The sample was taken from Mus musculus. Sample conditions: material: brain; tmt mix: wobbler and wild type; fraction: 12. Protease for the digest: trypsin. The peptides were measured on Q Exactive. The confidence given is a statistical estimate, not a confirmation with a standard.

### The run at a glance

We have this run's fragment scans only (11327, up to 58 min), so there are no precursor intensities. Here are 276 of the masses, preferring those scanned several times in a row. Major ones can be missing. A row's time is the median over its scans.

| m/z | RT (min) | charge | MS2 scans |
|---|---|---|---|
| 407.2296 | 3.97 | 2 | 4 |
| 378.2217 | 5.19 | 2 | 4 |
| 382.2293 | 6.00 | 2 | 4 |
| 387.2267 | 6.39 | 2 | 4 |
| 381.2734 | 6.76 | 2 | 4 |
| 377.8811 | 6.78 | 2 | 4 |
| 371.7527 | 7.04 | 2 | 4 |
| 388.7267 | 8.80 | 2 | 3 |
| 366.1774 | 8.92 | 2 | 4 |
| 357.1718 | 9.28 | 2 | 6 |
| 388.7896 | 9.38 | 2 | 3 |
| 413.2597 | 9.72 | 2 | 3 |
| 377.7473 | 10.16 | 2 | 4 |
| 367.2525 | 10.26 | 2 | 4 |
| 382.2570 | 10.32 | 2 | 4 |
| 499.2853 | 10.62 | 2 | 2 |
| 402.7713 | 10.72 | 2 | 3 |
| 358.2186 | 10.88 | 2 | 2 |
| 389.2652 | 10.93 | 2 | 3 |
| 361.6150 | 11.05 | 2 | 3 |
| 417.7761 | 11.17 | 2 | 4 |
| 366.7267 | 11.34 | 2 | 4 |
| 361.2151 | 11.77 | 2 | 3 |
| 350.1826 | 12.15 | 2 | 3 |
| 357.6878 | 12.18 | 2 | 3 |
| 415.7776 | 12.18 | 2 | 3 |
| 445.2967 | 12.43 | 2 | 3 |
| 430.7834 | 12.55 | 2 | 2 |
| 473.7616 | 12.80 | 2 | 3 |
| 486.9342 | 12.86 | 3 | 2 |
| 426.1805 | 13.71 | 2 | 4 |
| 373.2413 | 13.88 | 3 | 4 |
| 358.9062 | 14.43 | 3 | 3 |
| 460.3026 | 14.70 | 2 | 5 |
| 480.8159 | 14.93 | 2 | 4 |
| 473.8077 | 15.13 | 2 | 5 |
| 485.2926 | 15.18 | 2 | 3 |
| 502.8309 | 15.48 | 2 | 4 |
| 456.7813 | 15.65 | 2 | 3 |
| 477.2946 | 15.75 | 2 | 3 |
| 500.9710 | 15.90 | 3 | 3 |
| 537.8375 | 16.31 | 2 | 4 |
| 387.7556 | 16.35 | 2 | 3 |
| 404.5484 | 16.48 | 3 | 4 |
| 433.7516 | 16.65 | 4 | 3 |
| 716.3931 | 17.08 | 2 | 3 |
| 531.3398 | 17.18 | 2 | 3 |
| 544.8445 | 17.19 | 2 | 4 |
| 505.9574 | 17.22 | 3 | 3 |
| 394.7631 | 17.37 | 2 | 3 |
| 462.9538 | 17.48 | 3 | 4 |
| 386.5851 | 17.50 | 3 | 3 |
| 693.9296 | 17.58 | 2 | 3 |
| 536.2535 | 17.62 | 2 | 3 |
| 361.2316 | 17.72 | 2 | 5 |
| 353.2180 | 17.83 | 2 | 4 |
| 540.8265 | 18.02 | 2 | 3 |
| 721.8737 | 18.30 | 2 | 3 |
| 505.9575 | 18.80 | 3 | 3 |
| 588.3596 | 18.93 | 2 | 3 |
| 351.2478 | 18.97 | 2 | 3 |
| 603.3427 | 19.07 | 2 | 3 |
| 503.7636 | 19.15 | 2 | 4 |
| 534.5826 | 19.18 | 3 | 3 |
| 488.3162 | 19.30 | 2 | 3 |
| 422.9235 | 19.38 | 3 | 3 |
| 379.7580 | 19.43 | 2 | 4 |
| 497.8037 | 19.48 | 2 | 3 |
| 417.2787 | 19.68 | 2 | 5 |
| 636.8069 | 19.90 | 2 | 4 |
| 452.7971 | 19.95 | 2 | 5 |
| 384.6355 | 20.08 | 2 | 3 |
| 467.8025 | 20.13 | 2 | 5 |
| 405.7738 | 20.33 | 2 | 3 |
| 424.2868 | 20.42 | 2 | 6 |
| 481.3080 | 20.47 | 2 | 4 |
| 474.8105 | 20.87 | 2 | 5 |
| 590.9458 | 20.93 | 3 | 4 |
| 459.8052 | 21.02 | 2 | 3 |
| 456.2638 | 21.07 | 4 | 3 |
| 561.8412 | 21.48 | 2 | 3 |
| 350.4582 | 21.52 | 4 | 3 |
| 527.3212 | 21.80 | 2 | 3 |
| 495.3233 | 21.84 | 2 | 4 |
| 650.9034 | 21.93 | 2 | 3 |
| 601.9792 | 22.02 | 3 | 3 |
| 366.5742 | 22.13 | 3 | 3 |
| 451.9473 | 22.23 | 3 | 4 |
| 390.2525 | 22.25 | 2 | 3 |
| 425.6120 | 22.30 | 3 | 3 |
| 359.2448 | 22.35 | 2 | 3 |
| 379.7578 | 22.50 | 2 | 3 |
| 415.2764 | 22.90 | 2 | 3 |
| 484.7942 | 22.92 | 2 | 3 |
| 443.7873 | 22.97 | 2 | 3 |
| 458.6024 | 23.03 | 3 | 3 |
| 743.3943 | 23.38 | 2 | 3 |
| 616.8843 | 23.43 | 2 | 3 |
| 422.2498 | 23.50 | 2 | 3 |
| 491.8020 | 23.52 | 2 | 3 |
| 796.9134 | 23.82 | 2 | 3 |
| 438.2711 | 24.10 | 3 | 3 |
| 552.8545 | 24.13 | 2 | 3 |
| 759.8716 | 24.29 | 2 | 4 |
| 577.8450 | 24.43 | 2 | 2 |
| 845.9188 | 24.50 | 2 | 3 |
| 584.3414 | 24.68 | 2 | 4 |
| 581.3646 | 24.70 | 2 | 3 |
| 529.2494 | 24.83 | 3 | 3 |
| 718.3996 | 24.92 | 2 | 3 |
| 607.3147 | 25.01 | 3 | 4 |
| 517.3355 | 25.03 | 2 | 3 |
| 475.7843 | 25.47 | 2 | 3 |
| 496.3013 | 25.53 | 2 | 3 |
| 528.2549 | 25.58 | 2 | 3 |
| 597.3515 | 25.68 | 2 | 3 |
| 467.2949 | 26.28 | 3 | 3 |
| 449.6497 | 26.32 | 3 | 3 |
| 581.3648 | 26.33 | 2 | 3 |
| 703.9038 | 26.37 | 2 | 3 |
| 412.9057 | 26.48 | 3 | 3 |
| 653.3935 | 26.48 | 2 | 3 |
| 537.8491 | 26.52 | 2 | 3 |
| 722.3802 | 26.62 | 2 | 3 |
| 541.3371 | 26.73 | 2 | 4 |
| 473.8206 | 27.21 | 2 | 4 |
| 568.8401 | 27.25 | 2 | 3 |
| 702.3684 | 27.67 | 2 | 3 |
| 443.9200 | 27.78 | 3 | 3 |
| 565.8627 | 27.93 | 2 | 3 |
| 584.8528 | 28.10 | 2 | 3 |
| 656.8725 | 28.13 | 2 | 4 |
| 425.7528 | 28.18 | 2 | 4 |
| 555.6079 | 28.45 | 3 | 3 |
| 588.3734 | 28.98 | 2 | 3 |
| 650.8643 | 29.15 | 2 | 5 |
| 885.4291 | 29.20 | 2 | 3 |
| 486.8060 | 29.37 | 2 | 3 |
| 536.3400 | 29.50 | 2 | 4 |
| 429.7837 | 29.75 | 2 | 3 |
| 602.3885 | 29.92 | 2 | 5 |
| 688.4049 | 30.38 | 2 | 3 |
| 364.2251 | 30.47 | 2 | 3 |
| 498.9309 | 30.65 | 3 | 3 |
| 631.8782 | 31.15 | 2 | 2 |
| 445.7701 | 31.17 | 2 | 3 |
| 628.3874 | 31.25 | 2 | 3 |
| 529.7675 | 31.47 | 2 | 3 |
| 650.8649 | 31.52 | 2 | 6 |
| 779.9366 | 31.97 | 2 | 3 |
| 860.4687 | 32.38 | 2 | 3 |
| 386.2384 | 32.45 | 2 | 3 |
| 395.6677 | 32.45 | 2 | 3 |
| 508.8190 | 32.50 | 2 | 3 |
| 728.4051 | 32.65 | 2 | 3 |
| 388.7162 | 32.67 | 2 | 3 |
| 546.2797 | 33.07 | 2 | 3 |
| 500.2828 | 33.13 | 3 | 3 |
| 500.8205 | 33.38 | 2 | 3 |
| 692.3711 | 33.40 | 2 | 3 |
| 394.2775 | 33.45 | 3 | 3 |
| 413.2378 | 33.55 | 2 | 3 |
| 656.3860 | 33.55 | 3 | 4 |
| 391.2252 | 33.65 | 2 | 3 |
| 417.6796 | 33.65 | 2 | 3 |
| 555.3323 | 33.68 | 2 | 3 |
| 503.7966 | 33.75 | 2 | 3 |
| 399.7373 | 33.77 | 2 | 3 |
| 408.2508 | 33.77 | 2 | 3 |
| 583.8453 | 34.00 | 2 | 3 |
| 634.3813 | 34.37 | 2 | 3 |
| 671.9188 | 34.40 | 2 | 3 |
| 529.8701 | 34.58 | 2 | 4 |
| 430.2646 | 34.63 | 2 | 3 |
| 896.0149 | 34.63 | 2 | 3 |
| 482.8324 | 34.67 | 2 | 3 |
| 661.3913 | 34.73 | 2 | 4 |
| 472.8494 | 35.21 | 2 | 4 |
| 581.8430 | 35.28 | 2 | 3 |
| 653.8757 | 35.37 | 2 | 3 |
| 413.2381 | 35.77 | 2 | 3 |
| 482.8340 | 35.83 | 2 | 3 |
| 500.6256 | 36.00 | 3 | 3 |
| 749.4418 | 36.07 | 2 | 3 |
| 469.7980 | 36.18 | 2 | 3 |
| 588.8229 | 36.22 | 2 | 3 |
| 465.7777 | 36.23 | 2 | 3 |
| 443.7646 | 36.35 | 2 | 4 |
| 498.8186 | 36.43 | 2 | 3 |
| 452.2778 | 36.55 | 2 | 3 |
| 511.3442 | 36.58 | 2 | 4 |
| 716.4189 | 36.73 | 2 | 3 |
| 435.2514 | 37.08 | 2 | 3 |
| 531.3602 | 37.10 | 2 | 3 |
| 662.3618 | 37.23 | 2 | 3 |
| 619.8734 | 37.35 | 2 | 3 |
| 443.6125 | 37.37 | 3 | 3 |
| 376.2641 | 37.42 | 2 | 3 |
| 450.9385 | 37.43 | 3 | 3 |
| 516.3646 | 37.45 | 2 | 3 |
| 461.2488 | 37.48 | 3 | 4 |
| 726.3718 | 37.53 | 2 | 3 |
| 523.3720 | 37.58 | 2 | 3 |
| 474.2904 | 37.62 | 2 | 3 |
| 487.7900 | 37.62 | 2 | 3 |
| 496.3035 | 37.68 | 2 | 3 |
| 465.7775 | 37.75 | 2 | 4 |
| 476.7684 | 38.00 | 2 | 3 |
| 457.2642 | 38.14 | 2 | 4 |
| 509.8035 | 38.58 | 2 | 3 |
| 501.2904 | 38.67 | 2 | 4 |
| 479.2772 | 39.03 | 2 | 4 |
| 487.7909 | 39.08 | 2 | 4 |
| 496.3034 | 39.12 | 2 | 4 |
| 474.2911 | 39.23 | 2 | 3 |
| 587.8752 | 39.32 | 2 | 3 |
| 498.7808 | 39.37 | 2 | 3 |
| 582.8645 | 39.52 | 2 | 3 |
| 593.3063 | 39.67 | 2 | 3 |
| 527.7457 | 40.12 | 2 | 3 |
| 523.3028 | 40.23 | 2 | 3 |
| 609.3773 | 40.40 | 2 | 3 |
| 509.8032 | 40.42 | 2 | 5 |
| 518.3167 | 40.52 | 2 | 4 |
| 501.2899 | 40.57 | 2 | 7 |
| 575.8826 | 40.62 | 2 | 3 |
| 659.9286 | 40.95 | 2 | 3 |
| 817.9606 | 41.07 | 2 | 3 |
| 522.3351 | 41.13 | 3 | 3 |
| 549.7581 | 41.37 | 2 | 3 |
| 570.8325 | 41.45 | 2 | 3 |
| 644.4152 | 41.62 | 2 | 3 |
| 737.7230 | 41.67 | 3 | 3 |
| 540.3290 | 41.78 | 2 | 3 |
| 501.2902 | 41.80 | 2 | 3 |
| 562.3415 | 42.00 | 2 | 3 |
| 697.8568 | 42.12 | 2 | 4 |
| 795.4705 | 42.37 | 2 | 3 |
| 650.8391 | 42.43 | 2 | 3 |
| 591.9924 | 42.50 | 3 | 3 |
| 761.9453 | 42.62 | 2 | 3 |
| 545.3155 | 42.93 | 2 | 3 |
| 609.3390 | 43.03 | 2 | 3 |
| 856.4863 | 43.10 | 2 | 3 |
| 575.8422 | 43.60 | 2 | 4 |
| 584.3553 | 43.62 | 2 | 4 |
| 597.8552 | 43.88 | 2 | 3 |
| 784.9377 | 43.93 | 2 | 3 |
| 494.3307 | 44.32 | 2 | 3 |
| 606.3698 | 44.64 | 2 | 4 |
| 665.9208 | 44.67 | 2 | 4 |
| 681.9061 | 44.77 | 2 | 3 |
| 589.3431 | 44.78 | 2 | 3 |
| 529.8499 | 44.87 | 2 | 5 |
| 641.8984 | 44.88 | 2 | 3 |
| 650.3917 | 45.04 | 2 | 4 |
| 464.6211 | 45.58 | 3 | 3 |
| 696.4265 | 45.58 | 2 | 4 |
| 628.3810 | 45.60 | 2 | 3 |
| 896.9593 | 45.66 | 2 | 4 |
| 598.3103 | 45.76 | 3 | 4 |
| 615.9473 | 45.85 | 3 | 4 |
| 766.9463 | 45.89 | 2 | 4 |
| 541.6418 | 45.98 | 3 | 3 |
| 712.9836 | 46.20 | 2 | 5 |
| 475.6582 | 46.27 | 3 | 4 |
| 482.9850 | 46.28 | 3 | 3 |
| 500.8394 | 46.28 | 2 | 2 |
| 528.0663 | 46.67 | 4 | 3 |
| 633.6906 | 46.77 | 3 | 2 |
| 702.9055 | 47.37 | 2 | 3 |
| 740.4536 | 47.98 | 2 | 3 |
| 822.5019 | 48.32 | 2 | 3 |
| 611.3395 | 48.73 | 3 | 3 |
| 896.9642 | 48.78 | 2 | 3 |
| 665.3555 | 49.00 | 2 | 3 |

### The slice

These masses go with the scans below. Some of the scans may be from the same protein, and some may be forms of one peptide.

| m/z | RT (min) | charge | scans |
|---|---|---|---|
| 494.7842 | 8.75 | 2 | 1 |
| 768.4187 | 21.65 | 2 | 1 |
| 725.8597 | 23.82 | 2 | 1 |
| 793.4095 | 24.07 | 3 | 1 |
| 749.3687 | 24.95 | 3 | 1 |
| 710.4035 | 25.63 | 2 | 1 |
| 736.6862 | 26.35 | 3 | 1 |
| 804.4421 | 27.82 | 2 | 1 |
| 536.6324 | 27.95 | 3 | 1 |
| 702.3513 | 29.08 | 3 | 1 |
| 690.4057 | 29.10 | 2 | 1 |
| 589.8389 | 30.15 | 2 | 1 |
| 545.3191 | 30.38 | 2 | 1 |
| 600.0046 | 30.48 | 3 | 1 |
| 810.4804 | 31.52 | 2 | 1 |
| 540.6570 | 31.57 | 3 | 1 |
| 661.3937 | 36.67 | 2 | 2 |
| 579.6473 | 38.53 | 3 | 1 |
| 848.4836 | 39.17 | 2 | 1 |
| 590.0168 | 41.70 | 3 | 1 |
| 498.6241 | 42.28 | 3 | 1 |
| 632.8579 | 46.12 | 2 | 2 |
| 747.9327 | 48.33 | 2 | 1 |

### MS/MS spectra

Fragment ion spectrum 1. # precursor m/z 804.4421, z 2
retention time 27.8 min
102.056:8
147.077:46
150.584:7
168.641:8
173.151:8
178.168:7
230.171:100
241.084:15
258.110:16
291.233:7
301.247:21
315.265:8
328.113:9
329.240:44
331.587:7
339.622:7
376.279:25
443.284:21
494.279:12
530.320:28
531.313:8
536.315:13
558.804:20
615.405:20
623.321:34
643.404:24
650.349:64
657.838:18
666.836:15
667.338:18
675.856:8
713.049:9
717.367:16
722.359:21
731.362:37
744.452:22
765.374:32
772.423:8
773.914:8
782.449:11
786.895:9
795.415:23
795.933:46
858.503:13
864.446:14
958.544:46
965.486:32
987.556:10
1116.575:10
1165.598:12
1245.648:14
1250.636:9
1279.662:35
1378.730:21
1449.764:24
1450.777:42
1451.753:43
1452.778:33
Peak identities: 230.171 -> tag ion | 301.247 -> a1 | 329.240 -> b1 | 376.279 -> y1 | 443.284 -> b2 | 530.320 -> b3 | 536.315 -> y2 | 615.405 -> a4 | 643.404 -> b4 | 650.349 -> y3 | 744.452 -> b5 | 765.374 -> y4 | 795.933 -> precursor-17^2 | 864.446 -> y5 | 958.544 -> b7 | 965.486 -> y6 | 1165.598 -> y8 | 1279.662 -> y9
Candidate: (tmt)-VNSITVDNC(cam)K(tmt) 0.99

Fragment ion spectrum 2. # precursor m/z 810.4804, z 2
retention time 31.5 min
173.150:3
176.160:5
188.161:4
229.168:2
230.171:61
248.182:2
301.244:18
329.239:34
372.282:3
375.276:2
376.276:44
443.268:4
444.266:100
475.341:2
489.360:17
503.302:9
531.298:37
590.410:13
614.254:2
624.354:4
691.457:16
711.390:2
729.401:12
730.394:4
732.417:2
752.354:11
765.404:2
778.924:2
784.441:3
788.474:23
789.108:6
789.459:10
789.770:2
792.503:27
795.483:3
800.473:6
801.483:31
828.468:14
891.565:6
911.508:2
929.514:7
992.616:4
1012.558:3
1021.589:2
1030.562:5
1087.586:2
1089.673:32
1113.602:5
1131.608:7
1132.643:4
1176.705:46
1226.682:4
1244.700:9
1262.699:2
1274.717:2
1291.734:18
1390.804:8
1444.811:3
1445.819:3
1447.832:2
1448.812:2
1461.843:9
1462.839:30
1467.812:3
Peak identities: 230.171 -> tag ion | 301.244 -> a1 | 329.239 -> b1 | 376.276 -> y1 | 444.266 -> b2 | 489.360 -> y2 | 503.302 -> a3 | 531.298 -> b3 | 590.410 -> y3 | 691.457 -> y4 | 711.390 -> b5-18 | 729.401 -> b5 | 792.503 -> y5 | 800.473 -> a6 | 801.483 -> precursor-18^2 | 828.468 -> b6 | 891.565 -> y6 | 911.508 -> b7-18 | 929.514 -> b7 | 992.616 -> y7 | 1012.558 -> b8-18 | 1030.562 -> b8 | 1089.673 -> y8 | 1113.602 -> b9-18 | 1131.608 -> b9 | 1176.705 -> y9 | 1226.682 -> b10-18 | 1244.700 -> b10 | 1291.734 -> y10
Candidate: (tmt)-VDSPTVTTTLK(tmt) 0.99

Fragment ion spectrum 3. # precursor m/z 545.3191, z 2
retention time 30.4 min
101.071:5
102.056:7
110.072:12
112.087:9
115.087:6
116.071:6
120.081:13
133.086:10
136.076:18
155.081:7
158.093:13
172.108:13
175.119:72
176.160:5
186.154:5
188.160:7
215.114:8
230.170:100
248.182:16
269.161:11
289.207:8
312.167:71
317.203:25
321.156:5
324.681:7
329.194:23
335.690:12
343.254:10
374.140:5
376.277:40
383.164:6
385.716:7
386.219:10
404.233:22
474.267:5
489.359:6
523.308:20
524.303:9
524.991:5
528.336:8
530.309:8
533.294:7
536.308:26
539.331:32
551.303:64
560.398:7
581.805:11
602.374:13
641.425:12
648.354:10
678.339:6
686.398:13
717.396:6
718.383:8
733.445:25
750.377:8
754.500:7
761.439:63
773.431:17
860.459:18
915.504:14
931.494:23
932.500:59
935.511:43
Peak identities: 112.087 -> imm R-17 | 120.081 -> imm F | 155.081 -> internal PG | 158.093 -> y1-17 | 175.119 -> y1 | 215.114 -> y2-17 | 230.170 -> tag ion | 289.207 -> a1 | 312.167 -> y3-17 | 317.203 -> b1 | 329.194 -> y3 | 386.219 -> b2-18 | 404.233 -> b2 | 523.308 -> a3 | 533.294 -> b3-18 | 536.308 -> precursor-18^2 | 539.331 -> y5 | 551.303 -> b3 | 648.354 -> b4 | 686.398 -> y6 | 733.445 -> a5 | 761.439 -> b5 | 773.431 -> y7
Candidate: (tmt)-SSFPLPGR 0.99

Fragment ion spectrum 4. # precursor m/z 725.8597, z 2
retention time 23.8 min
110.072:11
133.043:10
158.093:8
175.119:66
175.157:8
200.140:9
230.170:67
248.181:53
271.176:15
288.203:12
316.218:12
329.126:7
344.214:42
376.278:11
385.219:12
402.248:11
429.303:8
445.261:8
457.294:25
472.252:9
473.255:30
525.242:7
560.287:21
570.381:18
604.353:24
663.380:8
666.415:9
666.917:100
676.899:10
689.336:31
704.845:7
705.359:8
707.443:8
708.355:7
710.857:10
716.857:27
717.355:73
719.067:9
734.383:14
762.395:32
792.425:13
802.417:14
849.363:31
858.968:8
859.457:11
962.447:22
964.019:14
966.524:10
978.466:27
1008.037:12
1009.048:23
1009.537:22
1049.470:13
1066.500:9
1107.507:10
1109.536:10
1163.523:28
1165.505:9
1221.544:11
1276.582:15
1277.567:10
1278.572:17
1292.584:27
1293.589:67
Peak identities: 133.043 -> imm C(cam) | 158.093 -> y1-17 | 175.119 -> y1 | 230.170 -> tag ion | 271.176 -> y2-17 | 288.203 -> y2 | 316.218 -> a1 | 344.214 -> b1 | 385.219 -> y3-17 | 402.248 -> y3 | 445.261 -> a2 | 472.252 -> y4-17 | 473.255 -> b2 | 560.287 -> b3 | 689.336 -> b4 | 716.857 -> precursor-18^2 | 717.355 -> precursor-17^2 | 762.395 -> y6 | 849.363 -> b5 | 962.447 -> b6 | 978.466 -> y8 | 1049.470 -> b7 | 1107.507 -> y9 | 1163.523 -> b8
Candidate: (tmt)-NESEC(cam)LSNIR 0.99

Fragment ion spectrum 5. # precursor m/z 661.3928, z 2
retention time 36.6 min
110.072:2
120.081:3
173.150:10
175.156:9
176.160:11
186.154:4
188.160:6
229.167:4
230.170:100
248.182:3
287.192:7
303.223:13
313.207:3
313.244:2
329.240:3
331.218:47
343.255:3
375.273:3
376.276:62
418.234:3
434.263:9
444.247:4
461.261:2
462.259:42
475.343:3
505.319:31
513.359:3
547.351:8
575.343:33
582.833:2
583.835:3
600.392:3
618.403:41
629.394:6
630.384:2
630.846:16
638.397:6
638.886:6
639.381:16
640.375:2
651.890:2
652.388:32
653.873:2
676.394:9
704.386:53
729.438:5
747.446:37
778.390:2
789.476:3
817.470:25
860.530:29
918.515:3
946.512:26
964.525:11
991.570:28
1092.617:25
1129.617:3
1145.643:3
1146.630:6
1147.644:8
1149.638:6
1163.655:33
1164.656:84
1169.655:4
Peak identities: 230.170 -> tag ion | 303.223 -> a1 | 331.218 -> b1 | 376.276 -> y1 | 434.263 -> a2 | 444.247 -> b2-18 | 462.259 -> b2 | 505.319 -> y2 | 547.351 -> a3 | 575.343 -> b3 | 600.392 -> y3-18 | 618.403 -> y3 | 652.388 -> precursor-18^2 | 676.394 -> a4 | 704.386 -> b4 | 729.438 -> y4-18 | 747.446 -> y4 | 789.476 -> a5 | 817.470 -> b5 | 860.530 -> y5 | 918.515 -> a6 | 946.512 -> b6 | 991.570 -> y6
Candidate: (tmt)-TMLELEK(tmt) 0.99

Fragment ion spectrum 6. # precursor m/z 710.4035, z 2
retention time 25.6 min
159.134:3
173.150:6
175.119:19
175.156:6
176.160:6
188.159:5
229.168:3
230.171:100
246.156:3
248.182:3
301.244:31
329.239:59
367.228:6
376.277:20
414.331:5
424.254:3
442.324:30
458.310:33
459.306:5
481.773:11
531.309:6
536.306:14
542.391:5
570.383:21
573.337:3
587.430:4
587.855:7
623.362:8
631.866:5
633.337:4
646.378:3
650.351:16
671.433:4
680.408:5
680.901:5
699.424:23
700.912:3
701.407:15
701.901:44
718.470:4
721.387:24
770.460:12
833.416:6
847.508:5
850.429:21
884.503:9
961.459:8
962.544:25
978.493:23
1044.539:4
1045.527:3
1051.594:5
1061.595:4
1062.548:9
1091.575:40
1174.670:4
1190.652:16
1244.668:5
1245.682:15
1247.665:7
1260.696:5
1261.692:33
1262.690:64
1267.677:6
Peak identities: 230.171 -> tag ion | 301.244 -> a1 | 329.239 -> b1 | 376.277 -> y1 | 414.331 -> a2 | 442.324 -> b2 | 536.306 -> y2 | 542.391 -> a3 | 570.383 -> b3 | 650.351 -> y3 | 671.433 -> a4 | 699.424 -> b4 | 701.407 -> precursor-18^2 | 721.387 -> y4 | 770.460 -> b5 | 850.429 -> y5 | 884.503 -> b6 | 961.459 -> y6-17 | 978.493 -> y6 | 1044.539 -> b7 | 1091.575 -> y7
Candidate: (tmt)-VLQEANC(cam)K(tmt) 0.99

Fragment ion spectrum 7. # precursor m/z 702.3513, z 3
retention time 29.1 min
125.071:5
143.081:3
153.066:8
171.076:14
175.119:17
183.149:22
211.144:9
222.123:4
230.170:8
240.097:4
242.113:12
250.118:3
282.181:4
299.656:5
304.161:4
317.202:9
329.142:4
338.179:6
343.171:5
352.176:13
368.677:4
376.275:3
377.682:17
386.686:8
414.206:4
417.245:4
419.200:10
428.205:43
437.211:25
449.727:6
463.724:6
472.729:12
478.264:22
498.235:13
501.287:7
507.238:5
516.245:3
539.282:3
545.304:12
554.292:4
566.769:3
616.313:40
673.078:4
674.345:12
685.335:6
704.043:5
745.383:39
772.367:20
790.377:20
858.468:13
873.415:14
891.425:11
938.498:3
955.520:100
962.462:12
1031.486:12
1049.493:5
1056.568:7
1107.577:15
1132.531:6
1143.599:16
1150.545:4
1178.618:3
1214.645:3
Peak identities: 175.119 -> y1 | 183.149 -> internal PI-28 | 211.144 -> internal PI | 230.170 -> tag ion | 282.181 -> internal PIA | 304.161 -> y2 | 317.202 -> b1 | 329.142 -> internal AEQ | 417.245 -> y3 | 478.264 -> y8^2 | 501.287 -> b3 | 539.282 -> internal PIAEQ | 545.304 -> y4 | 616.313 -> b4 | 674.345 -> y5 | 685.335 -> b5-18 | 745.383 -> y6 | 772.367 -> b6-18 | 790.377 -> b6 | 858.468 -> y7 | 873.415 -> b7-18 | 891.425 -> b7 | 938.498 -> y8-17 | 955.520 -> y8 | 962.462 -> b8 | 1031.486 -> b9-18 | 1049.493 -> b9 | 1056.568 -> y9 | 1132.531 -> b10-18 | 1143.599 -> y10 | 1150.545 -> b10 | 1214.645 -> y11
Candidate: (tmt)-SPSDSSTASTPIAEQIER 0.99

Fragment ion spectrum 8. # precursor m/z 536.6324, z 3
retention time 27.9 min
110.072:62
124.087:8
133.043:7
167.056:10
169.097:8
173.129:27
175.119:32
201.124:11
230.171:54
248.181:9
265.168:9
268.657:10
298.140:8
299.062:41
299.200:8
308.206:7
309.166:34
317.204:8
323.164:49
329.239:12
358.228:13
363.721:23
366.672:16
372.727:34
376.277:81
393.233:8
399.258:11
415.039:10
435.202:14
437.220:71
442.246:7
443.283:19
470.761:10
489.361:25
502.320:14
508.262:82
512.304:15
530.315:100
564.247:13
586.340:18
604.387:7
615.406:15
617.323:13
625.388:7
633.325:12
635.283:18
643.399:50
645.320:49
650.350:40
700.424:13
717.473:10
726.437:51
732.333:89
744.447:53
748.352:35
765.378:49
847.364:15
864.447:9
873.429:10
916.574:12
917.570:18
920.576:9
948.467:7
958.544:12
Same neutral mass as scan 1, at another charge and at about the same time. The peaks in common include scan 1's b3, b4, b5, b7, y1, y3, y4 and y5.
Peak identities: 133.043 -> imm C(cam) | 230.171 -> tag ion | 268.657 -> y2^2 | 329.239 -> b1 | 376.277 -> y1 | 443.283 -> b2 | 502.320 -> a3 | 512.304 -> b3-18 | 530.315 -> b3 | 615.406 -> a4 | 625.388 -> b4-18 | 633.325 -> y3-17 | 643.399 -> b4 | 650.350 -> y3 | 726.437 -> b5-18 | 744.447 -> b5 | 748.352 -> y4-17 | 765.378 -> y4 | 864.447 -> y5 | 948.467 -> y6-17 | 958.544 -> b7
Candidate: (tmt)-VNSITVDNC(cam)K(tmt) 0.99
Further peaks fit a co-eluting peptide: (tmt)-YDHLDPAEMER (3+, m/z 535.59): 175.119 -> y1 | 435.202 -> y3 | 508.262 -> b2 | 564.247 -> y4 | 635.283 -> y5 | 645.320 -> b3 | 732.333 -> y6 | 847.364 -> y7 | 873.429 -> b5

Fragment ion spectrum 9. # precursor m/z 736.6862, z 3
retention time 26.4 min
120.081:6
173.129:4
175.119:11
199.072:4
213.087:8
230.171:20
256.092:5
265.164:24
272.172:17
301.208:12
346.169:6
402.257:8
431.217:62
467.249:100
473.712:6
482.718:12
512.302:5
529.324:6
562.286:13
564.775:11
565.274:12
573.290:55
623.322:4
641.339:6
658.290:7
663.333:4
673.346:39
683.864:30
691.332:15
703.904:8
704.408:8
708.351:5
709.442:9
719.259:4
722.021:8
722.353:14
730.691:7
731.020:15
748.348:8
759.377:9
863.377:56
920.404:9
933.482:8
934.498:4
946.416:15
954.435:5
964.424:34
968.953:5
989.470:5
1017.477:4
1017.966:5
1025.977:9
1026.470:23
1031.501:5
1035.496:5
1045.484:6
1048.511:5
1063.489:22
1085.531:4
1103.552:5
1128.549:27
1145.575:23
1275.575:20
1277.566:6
Peak identities: 120.081 -> imm F | 175.119 -> y1 | 213.087 -> internal PD | 230.171 -> tag ion | 265.164 -> y4^2 | 272.172 -> y2 | 301.208 -> b1 | 402.257 -> b2 | 467.249 -> y7^2 | 512.302 -> y4-17 | 529.324 -> y4 | 562.286 -> b3 | 564.775 -> y9-17^2 | 565.274 -> y9-17^2 M+1 | 573.290 -> y9^2 | 641.339 -> y5-17 | 663.333 -> a4 | 673.346 -> y11^2 | 691.332 -> b4 | 722.353 -> y12-17^2 | 730.691 -> precursor-18^3 | 731.020 -> precursor-17^3 | 748.348 -> b5 | 759.377 -> y13^2 | 863.377 -> b6 | 933.482 -> y7 | 946.416 -> b7-18 | 954.435 -> y16^2 | 964.424 -> b7 | 968.953 -> b15^2 | 1017.477 -> b16^2 | 1031.501 -> y8-17 | 1035.496 -> a8 | 1045.484 -> b8-18 | 1048.511 -> y8 | 1063.489 -> b8 | 1128.549 -> y9-17 | 1145.575 -> y9 | 1275.575 -> b10
Candidate: (tmt)-ATC(cam)EGDTVPDFQETRPR 0.99

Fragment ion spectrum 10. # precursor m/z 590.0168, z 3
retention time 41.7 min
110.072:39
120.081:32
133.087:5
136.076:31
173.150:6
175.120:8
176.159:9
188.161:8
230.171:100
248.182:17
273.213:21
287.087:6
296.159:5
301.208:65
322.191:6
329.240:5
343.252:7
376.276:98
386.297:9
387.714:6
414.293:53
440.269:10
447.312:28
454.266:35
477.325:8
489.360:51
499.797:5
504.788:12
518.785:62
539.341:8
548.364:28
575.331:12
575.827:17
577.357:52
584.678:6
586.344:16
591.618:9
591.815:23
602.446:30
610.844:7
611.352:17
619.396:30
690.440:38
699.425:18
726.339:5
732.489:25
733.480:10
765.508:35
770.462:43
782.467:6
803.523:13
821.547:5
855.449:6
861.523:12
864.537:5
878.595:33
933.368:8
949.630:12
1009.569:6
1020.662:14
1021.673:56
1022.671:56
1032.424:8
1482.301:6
Peak identities: 110.072 -> imm H | 230.171 -> tag ion | 322.191 -> internal LAH | 329.240 -> b1 | 376.276 -> y1 | 440.269 -> b2-17 | 447.312 -> y2 | 454.266 -> b6^2 | 499.797 -> y7^2 | 518.785 -> b7^2 | 548.364 -> y3 | 575.331 -> b8^2 | 586.344 -> b3 | 610.844 -> b9^2 | 619.396 -> y4 | 699.425 -> b4 | 732.489 -> y5 | 770.462 -> b5 | 861.523 -> y6
Candidate: (tmt)-VQELAHELATAK(tmt) 0.99

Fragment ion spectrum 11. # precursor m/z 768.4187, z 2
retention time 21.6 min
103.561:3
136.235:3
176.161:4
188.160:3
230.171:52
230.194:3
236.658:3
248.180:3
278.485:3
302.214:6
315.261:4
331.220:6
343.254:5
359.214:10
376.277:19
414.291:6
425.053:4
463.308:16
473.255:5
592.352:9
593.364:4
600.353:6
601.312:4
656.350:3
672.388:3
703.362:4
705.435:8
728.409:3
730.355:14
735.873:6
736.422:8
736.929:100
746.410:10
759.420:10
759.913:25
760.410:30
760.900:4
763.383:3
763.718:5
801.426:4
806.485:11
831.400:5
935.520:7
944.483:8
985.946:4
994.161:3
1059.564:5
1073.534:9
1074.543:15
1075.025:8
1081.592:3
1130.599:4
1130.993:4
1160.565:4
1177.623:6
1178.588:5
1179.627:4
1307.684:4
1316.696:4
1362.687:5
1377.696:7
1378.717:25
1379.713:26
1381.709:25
Peak identities: 230.171 -> tag ion | 331.220 -> a1 | 359.214 -> b1 | 376.277 -> y1 | 463.308 -> y2 | 473.255 -> b2 | 592.352 -> y3 | 601.312 -> b3 | 705.435 -> y4 | 730.355 -> b4 | 759.420 -> precursor-18^2 | 759.913 -> precursor-17^2 | 760.410 -> precursor-17^2 M+1 | 806.485 -> y5 | 831.400 -> b5 | 935.520 -> y6 | 944.483 -> b6 | 1073.534 -> b7 | 1160.565 -> b8 | 1177.623 -> y8
Candidate: (tmt)-ENQETLESK(tmt) 0.99

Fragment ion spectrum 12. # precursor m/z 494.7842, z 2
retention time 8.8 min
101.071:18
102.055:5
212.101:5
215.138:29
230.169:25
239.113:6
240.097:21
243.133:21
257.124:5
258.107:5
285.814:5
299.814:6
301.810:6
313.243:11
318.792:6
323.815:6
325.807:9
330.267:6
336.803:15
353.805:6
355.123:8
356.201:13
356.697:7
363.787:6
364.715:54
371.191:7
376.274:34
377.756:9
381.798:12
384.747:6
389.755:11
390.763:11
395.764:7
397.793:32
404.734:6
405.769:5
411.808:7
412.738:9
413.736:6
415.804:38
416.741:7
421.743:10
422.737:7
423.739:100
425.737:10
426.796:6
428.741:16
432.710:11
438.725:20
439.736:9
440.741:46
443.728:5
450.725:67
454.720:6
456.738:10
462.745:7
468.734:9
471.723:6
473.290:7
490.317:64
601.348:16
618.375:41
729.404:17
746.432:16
Peak identities: 101.071 -> imm Q | 230.169 -> tag ion | 240.097 -> b3-18 | 258.107 -> b3 | 371.191 -> b4 | 376.274 -> y1 | 601.348 -> y4-17 | 618.375 -> y4
Candidate: (ac)-AGSLGGQK(tmt) 0.35

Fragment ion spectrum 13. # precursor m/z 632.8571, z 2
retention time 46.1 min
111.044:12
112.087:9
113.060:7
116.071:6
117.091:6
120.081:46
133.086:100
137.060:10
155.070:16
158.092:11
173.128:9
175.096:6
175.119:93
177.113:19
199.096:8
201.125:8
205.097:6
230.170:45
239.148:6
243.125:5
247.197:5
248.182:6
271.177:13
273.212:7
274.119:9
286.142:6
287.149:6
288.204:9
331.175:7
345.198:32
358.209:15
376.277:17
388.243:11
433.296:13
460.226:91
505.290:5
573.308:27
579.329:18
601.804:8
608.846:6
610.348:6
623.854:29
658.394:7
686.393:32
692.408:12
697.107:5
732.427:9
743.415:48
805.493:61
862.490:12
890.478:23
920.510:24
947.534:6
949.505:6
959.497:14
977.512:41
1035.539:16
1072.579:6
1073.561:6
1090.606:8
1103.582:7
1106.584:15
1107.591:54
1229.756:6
Peak identities: 112.087 -> imm R-17 | 120.081 -> imm F | 158.092 -> y1-17 | 173.128 -> internal SL-28 | 175.119 -> y1 | 201.125 -> internal SL | 205.097 -> internal GF | 230.170 -> tag ion | 271.177 -> y2-17 | 288.204 -> y2 | 345.198 -> b1 | 358.209 -> y3-17 | 460.226 -> b2 | 573.308 -> b3 | 579.329 -> y5 | 623.854 -> precursor-18^2 | 658.394 -> a4 | 686.393 -> b4 | 692.408 -> y6 | 743.415 -> b5 | 805.493 -> y7 | 862.490 -> a6 | 890.478 -> b6 | 920.510 -> y8 | 959.497 -> b7-18 | 977.512 -> b7 | 1072.579 -> b8-18 | 1090.606 -> b8
Candidate: (tmt)-DDLLGFSLR 0.99

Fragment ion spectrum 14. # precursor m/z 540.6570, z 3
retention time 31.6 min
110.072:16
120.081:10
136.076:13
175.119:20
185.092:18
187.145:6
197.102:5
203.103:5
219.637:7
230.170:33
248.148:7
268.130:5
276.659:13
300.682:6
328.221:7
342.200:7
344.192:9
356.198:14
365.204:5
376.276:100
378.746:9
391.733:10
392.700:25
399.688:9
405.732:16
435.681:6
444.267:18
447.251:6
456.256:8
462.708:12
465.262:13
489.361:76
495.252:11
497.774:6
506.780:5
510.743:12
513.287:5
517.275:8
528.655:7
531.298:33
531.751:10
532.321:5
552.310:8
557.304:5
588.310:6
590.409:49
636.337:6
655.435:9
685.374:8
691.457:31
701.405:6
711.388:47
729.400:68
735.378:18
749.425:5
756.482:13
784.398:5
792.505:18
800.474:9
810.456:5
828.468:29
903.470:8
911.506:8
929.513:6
The same neutral mass as scan 2, in a different charge state and at about the same time. Shared peaks include that scan's b5, b6, b7, y1, y2, y3, y4 and y5.
Peak identities: 185.092 -> internal SP | 203.103 -> internal TT | 230.170 -> tag ion | 376.276 -> y1 | 444.267 -> b2 | 489.361 -> y2 | 513.287 -> b3-18 | 531.298 -> b3 | 590.409 -> y3 | 691.457 -> y4 | 701.405 -> a5 | 711.388 -> b5-18 | 729.400 -> b5 | 792.505 -> y5 | 800.474 -> a6 | 810.456 -> b6-18 | 828.468 -> b6 | 911.506 -> b7-18 | 929.513 -> b7
Candidate: (tmt)-VDSPTVTTTLK(tmt) 0.99

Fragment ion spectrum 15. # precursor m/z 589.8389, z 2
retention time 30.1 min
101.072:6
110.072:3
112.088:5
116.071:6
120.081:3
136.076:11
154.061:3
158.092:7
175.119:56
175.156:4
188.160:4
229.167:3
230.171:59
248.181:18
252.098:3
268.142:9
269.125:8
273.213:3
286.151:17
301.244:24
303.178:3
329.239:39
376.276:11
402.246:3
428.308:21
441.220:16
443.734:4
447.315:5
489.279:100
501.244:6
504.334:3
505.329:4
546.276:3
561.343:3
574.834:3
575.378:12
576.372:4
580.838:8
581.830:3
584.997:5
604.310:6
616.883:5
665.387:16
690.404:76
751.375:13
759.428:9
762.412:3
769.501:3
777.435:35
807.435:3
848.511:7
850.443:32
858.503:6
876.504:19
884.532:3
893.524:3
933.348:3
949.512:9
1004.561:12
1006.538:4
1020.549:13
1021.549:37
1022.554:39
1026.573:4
Peak identities: 101.072 -> imm Q | 112.088 -> imm R-17 | 120.081 -> imm F | 158.092 -> y1-17 | 175.119 -> y1 | 230.171 -> tag ion | 286.151 -> y2-17 | 301.244 -> a1 | 303.178 -> y2 | 329.239 -> b1 | 402.246 -> y3 | 428.308 -> b2 | 489.279 -> y4 | 575.378 -> b3 | 580.838 -> precursor-18^2 | 604.310 -> y5 | 690.404 -> b4 | 751.375 -> y6 | 759.428 -> b5-18 | 777.435 -> b5 | 848.511 -> a6 | 850.443 -> y7 | 876.504 -> b6 | 1004.561 -> b7
Candidate: (tmt)-VVFDSVQR 0.99

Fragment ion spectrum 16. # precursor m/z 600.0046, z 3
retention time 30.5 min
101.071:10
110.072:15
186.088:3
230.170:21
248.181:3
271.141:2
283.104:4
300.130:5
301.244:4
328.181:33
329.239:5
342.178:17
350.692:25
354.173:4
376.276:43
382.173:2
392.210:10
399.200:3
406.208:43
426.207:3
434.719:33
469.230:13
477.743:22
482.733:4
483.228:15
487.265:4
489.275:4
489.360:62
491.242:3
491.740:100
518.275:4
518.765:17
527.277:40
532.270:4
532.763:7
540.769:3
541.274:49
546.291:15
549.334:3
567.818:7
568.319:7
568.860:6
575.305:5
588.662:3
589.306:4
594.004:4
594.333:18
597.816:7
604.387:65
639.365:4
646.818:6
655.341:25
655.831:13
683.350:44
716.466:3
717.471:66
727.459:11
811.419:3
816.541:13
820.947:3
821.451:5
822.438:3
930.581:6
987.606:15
Peak identities: 101.071 -> imm Q | 110.072 -> imm H | 186.088 -> internal QG | 230.170 -> tag ion | 271.141 -> internal GNV | 300.130 -> internal QGN | 301.244 -> a1 | 329.239 -> b1 | 342.178 -> b4^2 | 376.276 -> y1 | 399.200 -> internal QGNV | 406.208 -> b5^2 | 426.207 -> b6-17^2 | 434.719 -> b6^2 | 482.733 -> b7-18^2 | 483.228 -> b7-17^2 | 489.275 -> b2 | 489.360 -> y2 | 491.740 -> b7^2 | 532.270 -> b8-18^2 | 532.763 -> b8-17^2 | 541.274 -> b8^2 | 546.291 -> b3 | 549.334 -> y8-18^2 | 589.306 -> b9-17^2 | 594.004 -> precursor-18^3 | 594.333 -> precursor-17^3 | 597.816 -> b9^2 | 604.387 -> y3 | 646.818 -> b10-17^2 | 683.350 -> b4 | 717.471 -> y4 | 816.541 -> y5 | 930.581 -> y6 | 987.606 -> y7
Candidate: (tmt)-VC(cam)GHQGNVLDIK(tmt) 0.99

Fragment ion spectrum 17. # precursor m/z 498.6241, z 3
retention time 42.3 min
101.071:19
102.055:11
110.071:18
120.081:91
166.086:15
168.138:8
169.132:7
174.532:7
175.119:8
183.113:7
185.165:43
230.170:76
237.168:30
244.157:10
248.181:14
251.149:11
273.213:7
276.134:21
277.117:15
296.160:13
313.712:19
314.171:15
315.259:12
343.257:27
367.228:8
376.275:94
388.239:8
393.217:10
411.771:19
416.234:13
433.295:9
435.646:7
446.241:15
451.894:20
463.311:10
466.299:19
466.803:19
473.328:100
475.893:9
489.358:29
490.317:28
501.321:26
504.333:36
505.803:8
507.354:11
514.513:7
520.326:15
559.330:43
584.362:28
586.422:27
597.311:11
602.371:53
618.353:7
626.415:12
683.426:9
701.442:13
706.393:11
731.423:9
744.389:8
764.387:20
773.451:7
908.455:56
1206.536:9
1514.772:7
Peak identities: 102.055 -> imm E | 120.081 -> imm F | 230.170 -> tag ion | 237.168 -> y2^2 | 376.275 -> y1 | 446.241 -> b2 | 473.328 -> y2 | 559.330 -> b3 | 683.426 -> y4-18 | 701.442 -> y4 | 706.393 -> b4 | 908.455 -> b6
Candidate: (tmt)-SELFSDLPK(tmt) 0.99

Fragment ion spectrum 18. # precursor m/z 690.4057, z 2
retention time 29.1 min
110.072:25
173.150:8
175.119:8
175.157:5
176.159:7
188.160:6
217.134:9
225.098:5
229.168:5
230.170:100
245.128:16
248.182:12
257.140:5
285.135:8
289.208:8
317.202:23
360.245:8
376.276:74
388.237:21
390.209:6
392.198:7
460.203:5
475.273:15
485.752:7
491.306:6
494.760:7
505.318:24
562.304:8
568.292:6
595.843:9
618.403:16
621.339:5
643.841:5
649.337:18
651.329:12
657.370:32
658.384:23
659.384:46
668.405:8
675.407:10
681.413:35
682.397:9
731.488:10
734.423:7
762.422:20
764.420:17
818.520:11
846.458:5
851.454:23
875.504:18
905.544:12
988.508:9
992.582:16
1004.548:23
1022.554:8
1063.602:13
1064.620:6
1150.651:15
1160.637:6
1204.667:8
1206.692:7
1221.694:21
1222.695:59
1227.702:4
Peak identities: 230.170 -> tag ion | 289.208 -> a1 | 317.202 -> b1 | 360.245 -> a2 | 376.276 -> y1 | 388.237 -> b2 | 475.273 -> b3 | 505.318 -> y2 | 562.304 -> b4 | 618.403 -> y3 | 621.339 -> a5 | 649.337 -> b5 | 681.413 -> precursor-18^2 | 731.488 -> y4 | 734.423 -> a6 | 762.422 -> b6 | 818.520 -> y5 | 875.504 -> b7 | 905.544 -> y6 | 992.582 -> y7 | 1004.548 -> b8
Candidate: (tmt)-SASSSLLEK(tmt) 0.99

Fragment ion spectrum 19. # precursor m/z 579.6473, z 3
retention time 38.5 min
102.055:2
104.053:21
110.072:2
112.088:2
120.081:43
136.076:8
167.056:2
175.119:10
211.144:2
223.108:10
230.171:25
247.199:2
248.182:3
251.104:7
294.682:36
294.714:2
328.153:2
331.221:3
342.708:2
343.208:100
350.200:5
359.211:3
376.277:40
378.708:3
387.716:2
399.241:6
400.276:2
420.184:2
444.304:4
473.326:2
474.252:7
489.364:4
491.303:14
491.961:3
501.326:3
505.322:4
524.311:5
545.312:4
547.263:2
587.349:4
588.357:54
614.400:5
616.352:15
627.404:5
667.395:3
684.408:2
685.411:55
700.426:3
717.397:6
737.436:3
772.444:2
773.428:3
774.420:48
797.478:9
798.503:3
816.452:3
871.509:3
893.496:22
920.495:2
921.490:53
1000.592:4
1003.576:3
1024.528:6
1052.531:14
Peak identities: 104.053 -> imm M | 120.081 -> imm F | 230.171 -> tag ion | 294.682 -> y3^2 | 331.221 -> b1 | 343.208 -> y4^2 | 376.277 -> y1 | 444.304 -> b2 | 473.326 -> a3 | 491.303 -> y2 | 501.326 -> b3 | 588.357 -> y3 | 616.352 -> b4 | 667.395 -> y4-18 | 685.411 -> y4 | 717.397 -> b5 | 774.420 -> b6 | 816.452 -> y5 | 893.496 -> a7 | 921.490 -> b7 | 1052.531 -> b8
Candidate: (tmt)-TLGDTGFMPPDK(tmt) 0.99
Further peaks fit a co-eluting peptide: (tmt)-SLDINVLR (2+, m/z 579.85): 175.119 -> y1 | 545.312 -> b3 | 614.400 -> y5 | 772.444 -> b5 | 871.509 -> b6

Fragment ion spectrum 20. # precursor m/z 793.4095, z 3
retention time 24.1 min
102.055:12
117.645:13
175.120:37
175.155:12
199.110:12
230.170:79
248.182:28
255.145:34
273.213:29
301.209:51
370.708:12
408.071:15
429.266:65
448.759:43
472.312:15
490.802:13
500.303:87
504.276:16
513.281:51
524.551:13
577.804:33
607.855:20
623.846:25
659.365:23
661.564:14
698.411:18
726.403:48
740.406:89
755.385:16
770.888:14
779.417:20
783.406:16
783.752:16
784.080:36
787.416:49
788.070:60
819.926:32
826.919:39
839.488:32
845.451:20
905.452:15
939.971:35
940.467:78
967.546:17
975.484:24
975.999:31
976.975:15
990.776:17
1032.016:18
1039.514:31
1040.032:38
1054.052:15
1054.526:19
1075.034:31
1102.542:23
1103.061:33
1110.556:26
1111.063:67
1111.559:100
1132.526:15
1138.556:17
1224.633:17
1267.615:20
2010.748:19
Peak identities: 102.055 -> imm E | 175.120 -> y1 | 230.170 -> tag ion | 255.145 -> y2-17 | 273.213 -> a1 | 301.209 -> b1 | 370.708 -> y8^2 | 429.266 -> b2 | 448.759 -> y9^2 | 472.312 -> a3 | 500.303 -> b3 | 504.276 -> y10-18^2 | 513.281 -> y10^2 | 577.804 -> y11^2 | 698.411 -> a5 | 726.403 -> b5 | 740.406 -> y8 | 787.416 -> precursor-18^3 | 819.926 -> b12^2 | 826.919 -> y15^2 | 839.488 -> b6 | 939.971 -> y17^2 | 940.467 -> y17^2 M+1 | 967.546 -> b7 | 975.484 -> y18^2 | 1039.514 -> y19^2 | 1054.052 -> b18^2 | 1224.633 -> b9
Candidate: (tmt)-AQAPELQQEEERPGAVGSPR 0.99

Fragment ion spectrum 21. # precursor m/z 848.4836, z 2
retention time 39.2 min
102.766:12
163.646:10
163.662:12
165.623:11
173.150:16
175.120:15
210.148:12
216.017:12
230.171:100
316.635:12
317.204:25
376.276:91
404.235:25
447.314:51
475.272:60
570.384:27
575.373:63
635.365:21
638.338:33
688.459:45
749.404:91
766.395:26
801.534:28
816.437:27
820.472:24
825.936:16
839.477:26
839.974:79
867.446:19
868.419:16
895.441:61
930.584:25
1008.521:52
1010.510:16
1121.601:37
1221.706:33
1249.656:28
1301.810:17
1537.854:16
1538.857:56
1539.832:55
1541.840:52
Peak identities: 230.171 -> tag ion | 317.204 -> b1 | 376.276 -> y1 | 404.235 -> b2 | 447.314 -> y2 | 475.272 -> b3 | 575.373 -> y3 | 638.338 -> b4 | 688.459 -> y4 | 766.395 -> b5 | 801.534 -> y5 | 839.477 -> precursor-18^2 | 839.974 -> precursor-17^2 | 867.446 -> a6 | 895.441 -> b6 | 930.584 -> y6 | 1008.521 -> b7 | 1121.601 -> b8 | 1221.706 -> y8 | 1249.656 -> b9
Candidate: (tmt)-SSAYQELLQAK(tmt) 0.99

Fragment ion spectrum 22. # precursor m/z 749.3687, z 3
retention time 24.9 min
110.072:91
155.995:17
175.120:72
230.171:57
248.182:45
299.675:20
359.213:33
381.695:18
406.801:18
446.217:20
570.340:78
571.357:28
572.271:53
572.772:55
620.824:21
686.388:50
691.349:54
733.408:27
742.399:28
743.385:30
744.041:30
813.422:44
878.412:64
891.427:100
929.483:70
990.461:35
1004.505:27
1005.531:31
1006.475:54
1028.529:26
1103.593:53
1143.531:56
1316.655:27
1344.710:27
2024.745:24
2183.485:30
Peak identities: 110.072 -> imm H | 175.120 -> y1 | 230.171 -> tag ion | 572.271 -> y9^2 | 572.772 -> y9^2 M+1 | 620.824 -> b10^2 | 691.349 -> b5 | 878.412 -> y7 | 891.427 -> b7 | 1004.505 -> b8 | 1006.475 -> y8 | 1103.593 -> b9 | 1143.531 -> y9
Candidate: (tmt)-SSTADAELVHQNGQEFQR 0.90

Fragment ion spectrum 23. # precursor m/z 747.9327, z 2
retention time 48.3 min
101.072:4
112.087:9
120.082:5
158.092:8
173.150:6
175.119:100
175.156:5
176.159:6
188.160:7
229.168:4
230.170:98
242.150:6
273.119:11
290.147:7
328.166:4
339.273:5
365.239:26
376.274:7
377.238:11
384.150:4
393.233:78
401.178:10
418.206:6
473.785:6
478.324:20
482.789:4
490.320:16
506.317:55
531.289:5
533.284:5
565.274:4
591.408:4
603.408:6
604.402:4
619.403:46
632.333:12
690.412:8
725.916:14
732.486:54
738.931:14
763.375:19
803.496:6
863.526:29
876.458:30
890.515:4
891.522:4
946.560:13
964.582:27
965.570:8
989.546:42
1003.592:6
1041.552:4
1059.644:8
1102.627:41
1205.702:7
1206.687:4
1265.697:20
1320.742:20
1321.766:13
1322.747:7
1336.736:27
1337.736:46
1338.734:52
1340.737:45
Peak identities: 101.072 -> imm Q | 112.087 -> imm R-17 | 158.092 -> y1-17 | 175.119 -> y1 | 230.170 -> tag ion | 242.150 -> internal LQ | 273.119 -> y2-17 | 290.147 -> y2 | 365.239 -> a1 | 393.233 -> b1 | 401.178 -> y3-17 | 418.206 -> y3 | 478.324 -> a2 | 506.317 -> b2 | 531.289 -> y4 | 591.408 -> a3 | 619.403 -> b3 | 632.333 -> y5 | 732.486 -> b4 | 738.931 -> precursor-18^2 | 763.375 -> y6 | 863.526 -> b5 | 876.458 -> y7 | 946.560 -> b6-18 | 964.582 -> b6 | 989.546 -> y8 | 1059.644 -> b7-18 | 1102.627 -> y9 | 1320.742 -> b9
Candidate: (tmt)-YIILMTLQDR 0.99

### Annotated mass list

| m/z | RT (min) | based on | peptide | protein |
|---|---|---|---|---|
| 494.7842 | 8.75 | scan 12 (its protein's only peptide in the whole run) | (ac)-AGSLGGQK(tmt) (only a guess) | Prkar1b, if the peptide is right (rests on one peptide) |
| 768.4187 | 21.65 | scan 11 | (tmt)-ENQETLESK(tmt) | Slk |
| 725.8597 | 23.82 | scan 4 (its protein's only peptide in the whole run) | (tmt)-NESEC(cam)LSNIR | Arhgef7 (rests on one peptide) |
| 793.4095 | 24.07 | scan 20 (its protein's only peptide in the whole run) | (tmt)-AQAPELQQEEERPGAVGSPR | Iqsec3 (rests on one peptide) |
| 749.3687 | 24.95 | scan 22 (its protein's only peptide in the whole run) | (tmt)-SSTADAELVHQNGQEFQR | Pja2 (rests on one peptide) |
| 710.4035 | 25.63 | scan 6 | (tmt)-VLQEANC(cam)K(tmt) | Coro2b |
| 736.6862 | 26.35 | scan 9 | (tmt)-ATC(cam)EGDTVPDFQETRPR | Sh3glb2 |
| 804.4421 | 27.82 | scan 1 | (tmt)-VNSITVDNC(cam)K(tmt) | Cap2 |
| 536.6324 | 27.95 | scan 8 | (tmt)-VNSITVDNC(cam)K(tmt) | Cap2 |
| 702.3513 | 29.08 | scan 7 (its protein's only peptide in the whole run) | (tmt)-SPSDSSTASTPIAEQIER | Dbn1 (rests on one peptide) |
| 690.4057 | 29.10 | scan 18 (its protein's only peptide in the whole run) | (tmt)-SASSSLLEK(tmt) | Ppp1r12c (rests on one peptide) |
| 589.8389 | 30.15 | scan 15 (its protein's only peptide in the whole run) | (tmt)-VVFDSVQR | Apeh (rests on one peptide) |
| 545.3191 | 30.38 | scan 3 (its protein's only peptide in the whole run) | (tmt)-SSFPLPGR | Nkiras1 (rests on one peptide) |
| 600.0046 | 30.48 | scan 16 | (tmt)-VC(cam)GHQGNVLDIK(tmt) | Coro2b |
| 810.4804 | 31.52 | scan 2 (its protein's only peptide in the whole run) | (tmt)-VDSPTVTTTLK(tmt) | Klc1 (rests on one peptide) |
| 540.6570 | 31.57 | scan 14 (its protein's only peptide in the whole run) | (tmt)-VDSPTVTTTLK(tmt) | Klc1 (rests on one peptide) |
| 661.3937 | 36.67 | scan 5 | (tmt)-TMLELEK(tmt) | Scrn1 |
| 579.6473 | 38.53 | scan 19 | (tmt)-TLGDTGFMPPDK(tmt) | Pgam5 |
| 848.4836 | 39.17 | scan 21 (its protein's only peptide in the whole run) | (tmt)-SSAYQELLQAK(tmt) | Rgs7 (rests on one peptide) |
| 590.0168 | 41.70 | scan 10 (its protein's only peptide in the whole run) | (tmt)-VQELAHELATAK(tmt) | Pex14 (rests on one peptide) |
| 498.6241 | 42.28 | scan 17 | (tmt)-SELFSDLPK(tmt) | Rars2 |
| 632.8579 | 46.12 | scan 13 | (tmt)-DDLLGFSLR | Psat1 |
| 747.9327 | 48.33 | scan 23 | (tmt)-YIILMTLQDR | Me3 |

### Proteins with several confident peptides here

- Scans 6 and 16: 2 peptides of Coronin-2B (Coro2b, Q8BH44). These scans cover residues 83-94 and 214-221 of its 480 residues.